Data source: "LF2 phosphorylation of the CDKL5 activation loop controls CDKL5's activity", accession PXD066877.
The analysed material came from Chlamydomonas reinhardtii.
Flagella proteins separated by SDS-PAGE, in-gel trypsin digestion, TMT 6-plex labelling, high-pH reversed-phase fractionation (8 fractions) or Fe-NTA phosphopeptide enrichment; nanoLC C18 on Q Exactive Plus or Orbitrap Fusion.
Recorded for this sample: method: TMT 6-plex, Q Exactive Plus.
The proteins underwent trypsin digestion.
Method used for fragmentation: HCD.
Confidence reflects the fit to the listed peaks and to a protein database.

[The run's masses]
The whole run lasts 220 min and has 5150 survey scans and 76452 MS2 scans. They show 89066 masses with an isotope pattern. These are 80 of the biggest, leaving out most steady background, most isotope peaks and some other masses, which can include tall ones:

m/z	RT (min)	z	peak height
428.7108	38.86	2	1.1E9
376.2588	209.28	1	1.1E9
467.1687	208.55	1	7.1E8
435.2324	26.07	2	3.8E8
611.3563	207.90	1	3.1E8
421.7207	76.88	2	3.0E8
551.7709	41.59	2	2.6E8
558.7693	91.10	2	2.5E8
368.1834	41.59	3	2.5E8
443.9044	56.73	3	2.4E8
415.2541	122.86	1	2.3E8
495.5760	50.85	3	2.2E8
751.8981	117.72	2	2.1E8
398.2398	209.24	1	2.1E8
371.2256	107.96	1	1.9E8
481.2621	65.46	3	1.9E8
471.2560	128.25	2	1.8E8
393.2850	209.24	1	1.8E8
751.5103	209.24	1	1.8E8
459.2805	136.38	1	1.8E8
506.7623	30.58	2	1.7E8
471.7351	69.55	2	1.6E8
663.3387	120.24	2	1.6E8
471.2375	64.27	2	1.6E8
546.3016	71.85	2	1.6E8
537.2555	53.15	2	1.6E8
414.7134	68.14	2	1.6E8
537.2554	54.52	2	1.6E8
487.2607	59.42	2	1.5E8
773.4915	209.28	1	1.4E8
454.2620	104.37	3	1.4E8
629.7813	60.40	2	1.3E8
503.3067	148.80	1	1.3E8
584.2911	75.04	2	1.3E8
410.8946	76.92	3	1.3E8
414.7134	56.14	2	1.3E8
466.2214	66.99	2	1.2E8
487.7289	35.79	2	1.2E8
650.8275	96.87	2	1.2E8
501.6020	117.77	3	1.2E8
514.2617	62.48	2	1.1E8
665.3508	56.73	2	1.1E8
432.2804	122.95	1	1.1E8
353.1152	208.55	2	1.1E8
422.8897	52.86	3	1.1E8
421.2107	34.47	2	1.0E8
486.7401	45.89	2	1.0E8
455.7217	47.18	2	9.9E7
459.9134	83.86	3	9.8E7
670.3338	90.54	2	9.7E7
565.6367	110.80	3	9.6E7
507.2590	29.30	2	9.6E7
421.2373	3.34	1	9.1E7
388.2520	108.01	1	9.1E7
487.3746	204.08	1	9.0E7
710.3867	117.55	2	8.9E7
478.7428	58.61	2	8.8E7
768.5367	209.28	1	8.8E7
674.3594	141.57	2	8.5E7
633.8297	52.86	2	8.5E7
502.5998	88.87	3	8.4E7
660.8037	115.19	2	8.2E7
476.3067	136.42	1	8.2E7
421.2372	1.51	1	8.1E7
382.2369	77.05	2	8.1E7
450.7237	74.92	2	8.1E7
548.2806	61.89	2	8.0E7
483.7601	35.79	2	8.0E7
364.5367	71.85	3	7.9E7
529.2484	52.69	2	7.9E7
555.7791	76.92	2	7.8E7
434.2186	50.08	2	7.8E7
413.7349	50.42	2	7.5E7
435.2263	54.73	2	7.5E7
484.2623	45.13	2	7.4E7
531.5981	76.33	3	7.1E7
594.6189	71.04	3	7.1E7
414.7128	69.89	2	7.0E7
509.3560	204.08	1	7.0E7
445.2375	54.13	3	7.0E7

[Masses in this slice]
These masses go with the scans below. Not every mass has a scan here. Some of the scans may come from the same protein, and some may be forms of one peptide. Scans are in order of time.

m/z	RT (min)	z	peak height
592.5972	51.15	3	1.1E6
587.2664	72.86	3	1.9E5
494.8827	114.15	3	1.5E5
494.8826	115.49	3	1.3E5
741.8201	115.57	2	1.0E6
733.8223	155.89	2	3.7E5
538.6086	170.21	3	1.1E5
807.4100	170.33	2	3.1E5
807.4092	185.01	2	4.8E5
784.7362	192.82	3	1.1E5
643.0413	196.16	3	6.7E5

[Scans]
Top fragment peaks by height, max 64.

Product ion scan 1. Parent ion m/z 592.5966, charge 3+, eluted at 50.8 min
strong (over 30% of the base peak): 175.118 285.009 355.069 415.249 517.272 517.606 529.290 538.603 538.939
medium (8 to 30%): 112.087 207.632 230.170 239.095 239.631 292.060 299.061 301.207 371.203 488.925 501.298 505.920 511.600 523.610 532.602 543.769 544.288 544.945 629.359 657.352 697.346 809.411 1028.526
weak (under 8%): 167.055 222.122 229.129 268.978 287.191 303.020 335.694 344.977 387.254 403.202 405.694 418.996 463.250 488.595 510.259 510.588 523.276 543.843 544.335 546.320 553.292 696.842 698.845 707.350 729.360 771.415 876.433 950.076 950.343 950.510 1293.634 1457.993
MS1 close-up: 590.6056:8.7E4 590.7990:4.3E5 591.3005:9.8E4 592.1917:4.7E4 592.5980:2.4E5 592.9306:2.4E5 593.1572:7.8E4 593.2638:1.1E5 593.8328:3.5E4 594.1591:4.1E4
Best candidate: [+229.1629]-ANNQM[+15.9949]S[+79.9663]PTEM[+15.9949]RR
Probability correct: 95%
Protein: Uncharacterized protein (CHLRE_14g630200v5, A0A2K3CYM6)
Matched peaks:
112.087 → Imm-R-NH3
175.118 → y1
207.632 → y3-CH4SO^2
230.170 → intact tag
239.631 → y3^2
301.207 → b1
371.203 → y6-CH4SO^2
387.254 → a2
403.202 → y6^2
415.249 → b2
501.298 → a3
529.290 → b3
629.359 → a4
657.352 → b4

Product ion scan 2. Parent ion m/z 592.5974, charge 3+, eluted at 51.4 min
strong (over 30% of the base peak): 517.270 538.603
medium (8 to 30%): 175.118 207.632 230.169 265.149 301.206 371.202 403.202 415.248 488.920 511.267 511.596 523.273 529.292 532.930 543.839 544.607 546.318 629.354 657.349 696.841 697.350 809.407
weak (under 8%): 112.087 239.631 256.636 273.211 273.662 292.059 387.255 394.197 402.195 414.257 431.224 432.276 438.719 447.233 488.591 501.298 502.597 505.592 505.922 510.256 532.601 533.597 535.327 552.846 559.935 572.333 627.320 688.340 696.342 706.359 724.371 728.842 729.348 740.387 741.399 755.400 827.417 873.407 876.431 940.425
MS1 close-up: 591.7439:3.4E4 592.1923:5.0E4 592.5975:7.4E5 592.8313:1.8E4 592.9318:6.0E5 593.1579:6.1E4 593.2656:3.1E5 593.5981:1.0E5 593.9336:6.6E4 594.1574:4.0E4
Same precursor as scan 1. Recurring here: scan 1's b1, b2, b3, b4, y1, y3^2 and y6^2.
Best candidate: [+229.1629]-ANNQM[+15.9949]S[+79.9663]PTEM[+15.9949]RR
Probability correct: 90%
Next best: [+229.1629]-ANNQM[+15.9949]SPT[+79.9663]EM[+15.9949]RR, probability 10%
These differ only in where the modification sits.
Protein: Uncharacterized protein (CHLRE_14g630200v5, A0A2K3CYM6)
Matched peaks (top candidate):
112.087 → Imm-R-NH3
175.118 → y1
207.632 → y3-CH4SO^2
230.169 → intact tag
239.631 → y3^2
273.211 → a1
301.206 → b1
371.202 → y6-CH4SO^2
387.255 → a2
394.197 → y6-H2O^2
403.202 → y6^2
414.257 → y3-CH4SO
415.248 → b2
501.298 → a3
529.292 → b3
559.935 → precursor-H3PO4^3
629.354 → a4
657.349 → b4
740.387 → b5-CH4SO
741.399 → y6-CH4SO
873.407 → b6-H3PO4

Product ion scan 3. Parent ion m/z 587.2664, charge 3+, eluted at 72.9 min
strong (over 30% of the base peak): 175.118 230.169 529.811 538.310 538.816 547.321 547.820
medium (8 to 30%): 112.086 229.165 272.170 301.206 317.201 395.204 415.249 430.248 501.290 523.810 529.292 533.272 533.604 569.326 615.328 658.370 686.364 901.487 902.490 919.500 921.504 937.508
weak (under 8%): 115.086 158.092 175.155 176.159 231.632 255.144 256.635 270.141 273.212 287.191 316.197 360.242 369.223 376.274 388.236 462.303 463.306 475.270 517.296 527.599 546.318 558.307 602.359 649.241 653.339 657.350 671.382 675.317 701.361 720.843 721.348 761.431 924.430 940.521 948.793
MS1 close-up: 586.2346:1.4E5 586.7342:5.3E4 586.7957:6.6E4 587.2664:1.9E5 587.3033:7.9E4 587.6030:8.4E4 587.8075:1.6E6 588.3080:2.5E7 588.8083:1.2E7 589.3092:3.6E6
Compared with scan 1, the neutral mass is about 15.99 Da lighter. The peaks in common include scan 1's b1, b2, b3, b4 and y1. Moved by the same mass, divided by the ion's charge: that scan's y3^2 to 231.632, y6^2 to 395.204.
Best candidate: [+229.1629]-ANNQM[+15.9949]S[+79.9663]PTEMRR
Probability correct: 90%
Protein: Uncharacterized protein (CHLRE_14g630200v5, A0A2K3CYM6)
Matched peaks:
112.086 → Imm-R-NH3
158.092 → y1-NH3
175.118 → y1
230.169 → intact tag
231.632 → y3^2
273.212 → a1
301.206 → b1
395.204 → y6^2
415.249 → b2
529.292 → b3
657.350 → b4
675.317 → y5-NH3

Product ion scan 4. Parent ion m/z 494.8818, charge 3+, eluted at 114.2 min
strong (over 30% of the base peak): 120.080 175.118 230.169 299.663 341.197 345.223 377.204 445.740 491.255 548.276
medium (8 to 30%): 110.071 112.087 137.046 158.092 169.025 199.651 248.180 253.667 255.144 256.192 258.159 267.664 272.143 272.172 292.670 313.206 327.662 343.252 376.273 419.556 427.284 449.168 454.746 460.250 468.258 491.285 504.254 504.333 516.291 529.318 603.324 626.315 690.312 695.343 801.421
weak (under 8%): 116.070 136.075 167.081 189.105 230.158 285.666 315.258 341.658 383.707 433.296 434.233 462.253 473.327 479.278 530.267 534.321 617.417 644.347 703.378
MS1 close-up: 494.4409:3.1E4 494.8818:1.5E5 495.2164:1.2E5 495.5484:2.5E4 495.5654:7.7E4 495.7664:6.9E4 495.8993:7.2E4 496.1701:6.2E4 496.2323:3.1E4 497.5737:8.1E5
Best candidate: [+229.1629]-M[+15.9949]PS[+79.9663]M[+15.9949]FGGTGTR
Probability correct: 99%
Protein: Uncharacterized protein (CHLRE_14g630200v5, A0A2K3CYM6)
Matched peaks:
112.087 → Imm-R-NH3
120.080 → Imm-F
158.092 → y1-NH3
175.118 → y1
230.169 → intact tag
377.204 → b1
434.233 → y4
491.255 → y5
530.267 → y6-H2O
548.276 → y6
690.312 → b4-H3PO4
695.343 → y7

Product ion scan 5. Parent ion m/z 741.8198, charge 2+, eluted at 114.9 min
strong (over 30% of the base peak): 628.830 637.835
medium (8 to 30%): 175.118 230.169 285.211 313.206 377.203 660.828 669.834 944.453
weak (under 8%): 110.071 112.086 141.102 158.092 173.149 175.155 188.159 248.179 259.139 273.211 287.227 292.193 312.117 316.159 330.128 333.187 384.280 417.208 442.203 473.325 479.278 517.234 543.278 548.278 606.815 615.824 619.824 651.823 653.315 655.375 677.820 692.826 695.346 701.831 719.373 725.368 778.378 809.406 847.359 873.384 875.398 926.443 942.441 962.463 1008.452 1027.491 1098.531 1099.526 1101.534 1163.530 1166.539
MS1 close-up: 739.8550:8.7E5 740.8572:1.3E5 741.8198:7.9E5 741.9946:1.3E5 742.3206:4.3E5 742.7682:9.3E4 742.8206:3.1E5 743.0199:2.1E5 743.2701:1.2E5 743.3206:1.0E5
Same neutral mass as scan 4, in a different charge state. Recurring here: that scan's b1, y1, y6 and y7.
Best candidate: [+229.1629]-M[+15.9949]PS[+79.9663]M[+15.9949]FGGTGTR
Probability correct: 90%
Protein: Uncharacterized protein (CHLRE_14g630200v5, A0A2K3CYM6)
Matched peaks:
112.086 → Imm-R-NH3
158.092 → y1-NH3
175.118 → y1
230.169 → intact tag
259.139 → y2-NH3
316.159 → y3-NH3
333.187 → y3
377.203 → b1
417.208 → y4-NH3
543.278 → b3-H3PO4
548.278 → y6
692.826 → precursor-H3PO4^2
695.346 → y7
778.378 → y8-CH4SO
1008.452 → y10-H3PO4

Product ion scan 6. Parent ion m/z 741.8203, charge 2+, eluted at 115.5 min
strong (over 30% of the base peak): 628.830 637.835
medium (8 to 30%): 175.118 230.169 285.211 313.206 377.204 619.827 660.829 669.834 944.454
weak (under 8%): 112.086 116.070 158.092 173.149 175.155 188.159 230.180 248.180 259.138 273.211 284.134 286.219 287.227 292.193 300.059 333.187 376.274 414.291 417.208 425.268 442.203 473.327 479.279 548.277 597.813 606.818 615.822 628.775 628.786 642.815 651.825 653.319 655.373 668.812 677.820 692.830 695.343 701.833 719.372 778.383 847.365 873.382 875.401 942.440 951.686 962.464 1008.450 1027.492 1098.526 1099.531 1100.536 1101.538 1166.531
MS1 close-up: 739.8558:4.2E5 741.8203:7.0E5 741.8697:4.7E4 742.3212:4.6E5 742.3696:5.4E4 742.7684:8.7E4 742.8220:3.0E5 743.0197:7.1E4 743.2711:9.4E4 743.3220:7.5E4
Same precursor as scan 5. The peaks in common include that scan's b1, y1, y3, y6 and y7.
Best candidate: [+229.1629]-M[+15.9949]PS[+79.9663]M[+15.9949]FGGTGTR
Probability correct: 90%
Protein: Uncharacterized protein (CHLRE_14g630200v5, A0A2K3CYM6)
Matched peaks:
112.086 → Imm-R-NH3
158.092 → y1-NH3
175.118 → y1
230.169 → intact tag
259.138 → y2-NH3
333.187 → y3
377.204 → b1
417.208 → y4-NH3
548.277 → y6
692.830 → precursor-H3PO4^2
695.343 → y7
778.383 → y8-CH4SO
1008.450 → y10-H3PO4

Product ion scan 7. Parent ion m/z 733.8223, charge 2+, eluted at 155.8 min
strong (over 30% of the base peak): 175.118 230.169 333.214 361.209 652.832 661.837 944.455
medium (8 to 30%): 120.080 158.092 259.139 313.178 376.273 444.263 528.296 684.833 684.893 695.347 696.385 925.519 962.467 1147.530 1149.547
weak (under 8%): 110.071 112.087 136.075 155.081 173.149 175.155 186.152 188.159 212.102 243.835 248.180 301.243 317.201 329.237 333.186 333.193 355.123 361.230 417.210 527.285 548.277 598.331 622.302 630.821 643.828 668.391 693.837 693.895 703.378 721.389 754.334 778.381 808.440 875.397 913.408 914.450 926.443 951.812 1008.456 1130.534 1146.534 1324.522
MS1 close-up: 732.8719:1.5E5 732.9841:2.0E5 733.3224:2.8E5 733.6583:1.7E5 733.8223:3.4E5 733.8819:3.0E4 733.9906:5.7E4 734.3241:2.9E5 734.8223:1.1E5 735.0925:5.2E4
Against scan 4, the neutral mass is about 15.99 Da lighter. The peaks in common include scan 4's y1, y6 and y7. Shifted by that mass: scan 4's b1 to 361.209.
Best candidate: [+229.1629]-MPS[+79.9663]M[+15.9949]FGGTGTR
Probability correct: 99%
Protein: Uncharacterized protein (CHLRE_14g630200v5, A0A2K3CYM6)
Matched peaks:
112.087 → Imm-R-NH3
120.080 → Imm-F
158.092 → y1-NH3
175.118 → y1
230.169 → intact tag
259.139 → y2-NH3
333.186 → y3
333.214 → a1
361.209 → b1
417.210 → y4-NH3
527.285 → b3-H3PO4
548.277 → y6
684.833 → precursor-H3PO4^2
695.347 → y7
778.381 → y8-CH4SO
1008.456 → y10-H3PO4

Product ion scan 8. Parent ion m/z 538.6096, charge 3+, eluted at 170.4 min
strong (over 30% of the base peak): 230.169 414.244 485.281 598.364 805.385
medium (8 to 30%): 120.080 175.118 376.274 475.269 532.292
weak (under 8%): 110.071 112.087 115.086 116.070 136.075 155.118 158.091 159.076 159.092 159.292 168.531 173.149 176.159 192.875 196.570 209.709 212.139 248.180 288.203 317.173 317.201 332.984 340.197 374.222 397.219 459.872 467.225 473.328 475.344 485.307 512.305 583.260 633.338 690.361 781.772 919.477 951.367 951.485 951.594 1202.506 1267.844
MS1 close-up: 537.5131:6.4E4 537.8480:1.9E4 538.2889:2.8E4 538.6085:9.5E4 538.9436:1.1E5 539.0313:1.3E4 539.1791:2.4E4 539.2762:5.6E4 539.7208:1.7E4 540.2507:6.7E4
Best candidate: [+229.1629]-SGTGTGDILAGS[+79.9663]LR
Probability correct: 99%
Protein: Uncharacterized protein (CHLRE_14g630200v5, A0A2K3CYM6)
Matched peaks:
112.087 → Imm-R-NH3
158.091 → y1-NH3
159.076 → internal GT
175.118 → y1
230.169 → intact tag
288.203 → y2
317.201 → b1
374.222 → b2
414.244 → y4-H3PO4
475.269 → b3
485.281 → y5-H3PO4
532.292 → b4
583.260 → y5
598.364 → y6-H3PO4
633.338 → b5
690.361 → b6
805.385 → b7

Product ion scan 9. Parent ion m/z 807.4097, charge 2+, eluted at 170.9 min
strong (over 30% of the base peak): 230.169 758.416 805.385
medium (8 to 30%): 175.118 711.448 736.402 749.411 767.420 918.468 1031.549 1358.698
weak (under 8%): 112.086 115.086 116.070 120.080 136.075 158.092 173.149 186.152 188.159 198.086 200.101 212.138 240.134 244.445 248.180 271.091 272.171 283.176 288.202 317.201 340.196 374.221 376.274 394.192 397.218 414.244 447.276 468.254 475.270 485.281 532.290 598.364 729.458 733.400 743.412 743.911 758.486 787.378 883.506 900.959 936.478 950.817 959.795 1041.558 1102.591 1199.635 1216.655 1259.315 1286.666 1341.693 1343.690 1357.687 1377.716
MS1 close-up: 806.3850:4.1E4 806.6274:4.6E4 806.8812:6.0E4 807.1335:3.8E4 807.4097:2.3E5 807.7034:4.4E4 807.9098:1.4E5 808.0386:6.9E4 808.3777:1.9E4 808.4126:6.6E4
The same neutral mass as scan 8, in a different charge state and at about the same time. Shared peaks include that scan's b1, b2, b3, b4, b7, y1 and y2.
Best candidate: [+229.1629]-SGTGTGDILAGS[+79.9663]LR
Probability correct: 99%
Protein: Uncharacterized protein (CHLRE_14g630200v5, A0A2K3CYM6)
Matched peaks:
112.086 → Imm-R-NH3
158.092 → y1-NH3
175.118 → y1
230.169 → intact tag
288.202 → y2
317.201 → b1
374.221 → b2
414.244 → y4-H3PO4
447.276 → a3
475.270 → b3
485.281 → y5-H3PO4
532.290 → b4
598.364 → y6-H3PO4
711.448 → y7-H3PO4
758.416 → precursor-H3PO4^2
787.378 → b7-H2O
805.385 → b7
918.468 → b8
1031.549 → b9
1041.558 → y11-H3PO4
1102.591 → b10
1199.635 → y13-H3PO4

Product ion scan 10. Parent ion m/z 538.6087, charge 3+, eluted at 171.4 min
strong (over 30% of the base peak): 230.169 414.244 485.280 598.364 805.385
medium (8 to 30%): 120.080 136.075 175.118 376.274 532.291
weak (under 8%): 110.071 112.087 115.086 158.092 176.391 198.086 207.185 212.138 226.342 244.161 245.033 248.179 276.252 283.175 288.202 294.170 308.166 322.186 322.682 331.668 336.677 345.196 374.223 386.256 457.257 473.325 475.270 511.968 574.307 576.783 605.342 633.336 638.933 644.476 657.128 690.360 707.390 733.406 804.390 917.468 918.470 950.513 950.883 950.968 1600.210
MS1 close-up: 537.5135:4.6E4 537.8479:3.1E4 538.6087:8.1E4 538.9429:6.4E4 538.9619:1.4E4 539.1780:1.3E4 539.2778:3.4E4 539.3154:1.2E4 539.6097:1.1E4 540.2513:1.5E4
The same neutral mass as scan 9, in a different charge state and at about the same time. Recurring here: that scan's b2, b3, b4, b7, b8, y1 and y2.
Best candidate: [+229.1629]-SGTGTGDILAGS[+79.9663]LR
Probability correct: 99%
Protein: Uncharacterized protein (CHLRE_14g630200v5, A0A2K3CYM6)
Matched peaks:
112.087 → Imm-R-NH3
158.092 → y1-NH3
175.118 → y1
230.169 → intact tag
288.202 → y2
374.223 → b2
414.244 → y4-H3PO4
457.257 → b3-H2O
475.270 → b3
485.280 → y5-H3PO4
532.291 → b4
598.364 → y6-H3PO4
605.342 → a5
633.336 → b5
690.360 → b6
805.385 → b7
918.470 → b8

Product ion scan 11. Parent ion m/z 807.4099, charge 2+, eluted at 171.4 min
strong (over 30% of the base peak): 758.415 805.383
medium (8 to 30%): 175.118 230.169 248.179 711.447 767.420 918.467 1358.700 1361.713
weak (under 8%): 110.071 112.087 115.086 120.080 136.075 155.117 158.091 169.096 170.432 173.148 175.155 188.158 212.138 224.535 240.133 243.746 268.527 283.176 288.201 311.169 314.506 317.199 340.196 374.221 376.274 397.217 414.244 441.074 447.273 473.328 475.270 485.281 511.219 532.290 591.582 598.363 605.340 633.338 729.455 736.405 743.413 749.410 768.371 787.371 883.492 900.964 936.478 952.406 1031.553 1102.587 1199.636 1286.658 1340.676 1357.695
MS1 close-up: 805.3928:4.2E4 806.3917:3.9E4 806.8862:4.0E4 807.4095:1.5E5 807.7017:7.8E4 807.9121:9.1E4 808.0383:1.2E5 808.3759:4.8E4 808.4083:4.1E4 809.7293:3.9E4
The same precursor as scan 9. Recurring here: scan 9's b3, b4, b7, b8, b9, b10, y1 and y2.
Best candidate: [+229.1629]-SGTGTGDILAGS[+79.9663]LR
Probability correct: 99%
Protein: Uncharacterized protein (CHLRE_14g630200v5, A0A2K3CYM6)
Matched peaks:
112.087 → Imm-R-NH3
158.091 → y1-NH3
175.118 → y1
230.169 → intact tag
288.201 → y2
317.199 → b1
374.221 → b2
414.244 → y4-H3PO4
447.273 → a3
475.270 → b3
485.281 → y5-H3PO4
532.290 → b4
598.363 → y6-H3PO4
605.340 → a5
633.338 → b5
711.447 → y7-H3PO4
758.415 → precursor-H3PO4^2
787.371 → b7-H2O
805.383 → b7
883.492 → y9-H3PO4
918.467 → b8
1031.553 → b9
1102.587 → b10
1199.636 → y13-H3PO4

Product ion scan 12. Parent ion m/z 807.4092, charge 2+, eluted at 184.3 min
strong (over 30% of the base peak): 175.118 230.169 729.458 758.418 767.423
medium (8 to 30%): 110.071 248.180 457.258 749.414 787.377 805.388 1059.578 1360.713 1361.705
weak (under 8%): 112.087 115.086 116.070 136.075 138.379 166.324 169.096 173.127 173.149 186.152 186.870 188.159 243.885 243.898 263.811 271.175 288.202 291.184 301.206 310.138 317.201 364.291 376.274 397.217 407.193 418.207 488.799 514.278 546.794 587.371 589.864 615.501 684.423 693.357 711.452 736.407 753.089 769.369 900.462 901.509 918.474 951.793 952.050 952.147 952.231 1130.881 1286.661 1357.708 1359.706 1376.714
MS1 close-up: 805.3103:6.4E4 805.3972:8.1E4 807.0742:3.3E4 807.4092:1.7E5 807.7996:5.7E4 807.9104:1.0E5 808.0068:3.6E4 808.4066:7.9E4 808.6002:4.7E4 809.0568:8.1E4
Same precursor as scan 9, but 13 min later. A modification may sit on another residue here, which would move the fragments between the two sites. Recurring here: that scan's b1, y1 and y2.
Best candidate: [+229.1629]-SGT[+79.9663]GTGDILAGSLR
Probability correct: 95%
Protein: Uncharacterized protein (CHLRE_14g630200v5, A0A2K3CYM6)
Matched peaks:
112.087 → Imm-R-NH3
175.118 → y1
230.169 → intact tag
271.175 → y2-NH3
288.202 → y2
317.201 → b1
457.258 → b3-H3PO4
514.278 → b4-H3PO4
711.452 → y7-H2O
729.458 → y7
758.418 → precursor-H3PO4^2
787.377 → b7-H3PO4
900.462 → b8-H3PO4
901.509 → y9
1059.578 → y11

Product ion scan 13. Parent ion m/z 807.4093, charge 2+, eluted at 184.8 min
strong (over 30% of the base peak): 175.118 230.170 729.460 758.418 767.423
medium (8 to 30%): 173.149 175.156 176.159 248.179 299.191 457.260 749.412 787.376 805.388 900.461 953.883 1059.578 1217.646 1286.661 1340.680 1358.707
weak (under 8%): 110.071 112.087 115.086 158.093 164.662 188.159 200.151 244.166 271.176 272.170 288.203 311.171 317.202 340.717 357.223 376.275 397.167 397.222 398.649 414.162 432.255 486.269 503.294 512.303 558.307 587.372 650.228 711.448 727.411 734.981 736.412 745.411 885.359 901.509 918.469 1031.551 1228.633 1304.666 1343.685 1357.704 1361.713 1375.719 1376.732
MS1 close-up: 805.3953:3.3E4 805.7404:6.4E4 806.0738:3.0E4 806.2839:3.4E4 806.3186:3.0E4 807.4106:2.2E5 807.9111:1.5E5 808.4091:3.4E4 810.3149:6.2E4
The same precursor as scan 12. A modification may sit on another residue here, which would move the fragments between the two sites. Shared peaks include scan 12's y1, y2, y7, y9 and y11.
Best candidate: [+229.1629]-S[+79.9663]GTGTGDILAGSLR
Probability correct: 95%
Protein: Uncharacterized protein (CHLRE_14g630200v5, A0A2K3CYM6)
Matched peaks:
112.087 → Imm-R-NH3
158.093 → y1-NH3
175.118 → y1
230.170 → intact tag
271.176 → y2-NH3
288.203 → y2
357.223 → y3-H2O
397.167 → b1
432.255 → y4
457.260 → b3-H3PO4
486.269 → y5-NH3
503.294 → y5
711.448 → y7-H2O
729.460 → y7
758.418 → precursor-H3PO4^2
787.376 → b7-H3PO4
885.359 → b7
900.461 → b8-H3PO4
901.509 → y9
1059.578 → y11
1217.646 → y13
1228.633 → b12-H3PO4

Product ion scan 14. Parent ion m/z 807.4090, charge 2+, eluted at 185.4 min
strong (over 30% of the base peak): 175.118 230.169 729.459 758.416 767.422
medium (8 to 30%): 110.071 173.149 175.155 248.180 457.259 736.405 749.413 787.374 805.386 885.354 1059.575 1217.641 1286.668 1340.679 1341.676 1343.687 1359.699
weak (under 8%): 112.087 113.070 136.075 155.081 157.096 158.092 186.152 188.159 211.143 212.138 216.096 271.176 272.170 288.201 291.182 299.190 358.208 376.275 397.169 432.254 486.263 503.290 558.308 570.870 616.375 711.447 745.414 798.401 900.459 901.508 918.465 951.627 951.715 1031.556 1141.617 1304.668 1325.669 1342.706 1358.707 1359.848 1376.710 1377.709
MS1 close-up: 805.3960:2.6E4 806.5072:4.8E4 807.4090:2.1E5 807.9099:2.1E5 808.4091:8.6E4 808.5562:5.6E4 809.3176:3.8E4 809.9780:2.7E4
The same precursor as scan 12. A modification may sit on another residue here, which would move the fragments between the two sites. Shared peaks include scan 12's y1, y2, y7, y9 and y11.
Best candidate: [+229.1629]-S[+79.9663]GTGTGDILAGSLR
Probability correct: 99%
Protein: Uncharacterized protein (CHLRE_14g630200v5, A0A2K3CYM6)
Matched peaks:
112.087 → Imm-R-NH3
158.092 → y1-NH3
175.118 → y1
216.096 → internal GTG
230.169 → intact tag
271.176 → y2-NH3
288.201 → y2
358.208 → y3-NH3
397.169 → b1
432.254 → y4
457.259 → b3-H3PO4
486.263 → y5-NH3
503.290 → y5
616.375 → y6
711.447 → y7-H2O
729.459 → y7
758.416 → precursor-H3PO4^2
787.374 → b7-H3PO4
798.401 → precursor-H2O^2
885.354 → b7
900.459 → b8-H3PO4
901.508 → y9
1059.575 → y11
1217.641 → y13

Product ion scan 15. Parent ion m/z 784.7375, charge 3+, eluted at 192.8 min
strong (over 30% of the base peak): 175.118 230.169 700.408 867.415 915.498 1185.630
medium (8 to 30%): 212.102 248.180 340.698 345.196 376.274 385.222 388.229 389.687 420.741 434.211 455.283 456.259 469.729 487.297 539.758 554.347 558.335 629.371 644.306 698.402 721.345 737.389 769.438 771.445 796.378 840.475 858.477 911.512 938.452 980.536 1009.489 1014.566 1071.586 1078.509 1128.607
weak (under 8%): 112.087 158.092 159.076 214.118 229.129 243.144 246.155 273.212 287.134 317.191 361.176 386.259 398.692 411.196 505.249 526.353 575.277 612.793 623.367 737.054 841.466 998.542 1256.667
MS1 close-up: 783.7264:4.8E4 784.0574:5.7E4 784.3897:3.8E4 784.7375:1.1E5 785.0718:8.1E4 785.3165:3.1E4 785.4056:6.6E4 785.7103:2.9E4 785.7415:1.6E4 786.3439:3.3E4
Best candidate: [+229.1629]-GVS[+79.9663]VSGAAASAGGGVGSAAAAVAAAR
Probability correct: 98%
Protein: Uncharacterized protein (CHLRE_14g630200v5, A0A2K3CYM6)
Matched peaks:
112.087 → Imm-R-NH3
158.092 → y1-NH3
159.076 → internal AS
175.118 → y1
214.118 → internal AAA
229.129 → y2-NH3
230.169 → intact tag
246.155 → y2
287.134 → internal SGAA
317.191 → y3
386.259 → b2
388.229 → y4
420.741 → y10-H2O^2
455.283 → b3-H3PO4
487.297 → y5
554.347 → b4-H3PO4
558.335 → y6
629.371 → y7
698.402 → b6-H3PO4
700.408 → y8
721.345 → b5-H2O
769.438 → b7-H3PO4
771.445 → y9
796.378 → b6
840.475 → b8-H3PO4
858.477 → y10
867.415 → b7
911.512 → b9-H3PO4
915.498 → y11
938.452 → b8
998.542 → b10-H3PO4
1009.489 → b9
1014.566 → y12
1071.586 → y13
1078.509 → b10-H2O
1128.607 → y14
1185.630 → y15
1256.667 → y16

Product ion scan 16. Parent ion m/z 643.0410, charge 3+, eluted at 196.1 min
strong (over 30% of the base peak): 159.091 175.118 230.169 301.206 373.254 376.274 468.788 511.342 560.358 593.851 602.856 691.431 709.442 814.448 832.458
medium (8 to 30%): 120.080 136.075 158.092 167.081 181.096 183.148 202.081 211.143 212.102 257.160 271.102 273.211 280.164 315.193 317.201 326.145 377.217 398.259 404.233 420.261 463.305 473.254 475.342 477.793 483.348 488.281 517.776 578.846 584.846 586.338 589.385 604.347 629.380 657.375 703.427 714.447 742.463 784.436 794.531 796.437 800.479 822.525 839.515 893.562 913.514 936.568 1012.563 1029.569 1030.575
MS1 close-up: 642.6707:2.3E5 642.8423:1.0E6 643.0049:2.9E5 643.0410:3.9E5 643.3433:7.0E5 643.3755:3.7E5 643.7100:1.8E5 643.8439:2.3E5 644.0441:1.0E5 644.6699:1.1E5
Best candidate: [+229.1629]-APLPTLAPPLS[+79.9663]PSK[+229.1629]
Probability correct: 99%
Protein: Uncharacterized protein (CHLRE_14g630200v5, A0A2K3CYM6)
Matched peaks:
230.169 → intact tag
273.211 → a1
301.206 → b1
315.193 → y4-H3PO4^2
376.274 → y1
398.259 → b2
420.261 → y6-H3PO4^2
463.305 → y2
468.788 → y7-H3PO4^2
483.348 → a3
511.342 → b3
517.776 → y7^2
560.358 → y3
629.380 → y4-H3PO4
691.431 → b5-H2O
709.442 → b5
742.463 → y5-H3PO4
794.531 → a6
822.525 → b6
839.515 → y6-H3PO4
893.562 → b7
936.568 → y7-H3PO4

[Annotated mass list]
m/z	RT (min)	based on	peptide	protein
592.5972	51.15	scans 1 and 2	[+229.1629]-ANNQM[+15.9949]S[+79.9663]PTEM[+15.9949]RR	Uncharacterized protein (A0A2K3CYM6)
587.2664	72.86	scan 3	[+229.1629]-ANNQM[+15.9949]S[+79.9663]PTEMRR	Uncharacterized protein (A0A2K3CYM6)
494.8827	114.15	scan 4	[+229.1629]-M[+15.9949]PS[+79.9663]M[+15.9949]FGGTGTR	Uncharacterized protein (A0A2K3CYM6)
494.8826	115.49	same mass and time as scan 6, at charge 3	[+229.1629]-M[+15.9949]PS[+79.9663]M[+15.9949]FGGTGTR	Uncharacterized protein (A0A2K3CYM6)
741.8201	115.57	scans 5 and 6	[+229.1629]-M[+15.9949]PS[+79.9663]M[+15.9949]FGGTGTR	Uncharacterized protein (A0A2K3CYM6)
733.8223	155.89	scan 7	[+229.1629]-MPS[+79.9663]M[+15.9949]FGGTGTR	Uncharacterized protein (A0A2K3CYM6)
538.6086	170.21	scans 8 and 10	[+229.1629]-SGTGTGDILAGS[+79.9663]LR	Uncharacterized protein (A0A2K3CYM6)
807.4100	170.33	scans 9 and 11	[+229.1629]-SGTGTGDILAGS[+79.9663]LR	Uncharacterized protein (A0A2K3CYM6)
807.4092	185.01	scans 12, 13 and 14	[+229.1629]-S[+79.9663]GTGTGDILAGSLR	Uncharacterized protein (A0A2K3CYM6)
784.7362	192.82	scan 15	[+229.1629]-GVS[+79.9663]VSGAAASAGGGVGSAAAAVAAAR	Uncharacterized protein (A0A2K3CYM6)
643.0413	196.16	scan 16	[+229.1629]-APLPTLAPPLS[+79.9663]PSK[+229.1629]	Uncharacterized protein (A0A2K3CYM6)

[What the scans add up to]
- Scans 1, 2, 3, 4, 5, 6, 7, 8, 9, 10, 11, 12, 13, 14, 15 and 16: 5 peptides of Uncharacterized protein (CHLRE_14g630200v5, A0A2K3CYM6). These scans cover residues 352-363, 467-491, 499-524 and 618-631 of its 649 residues.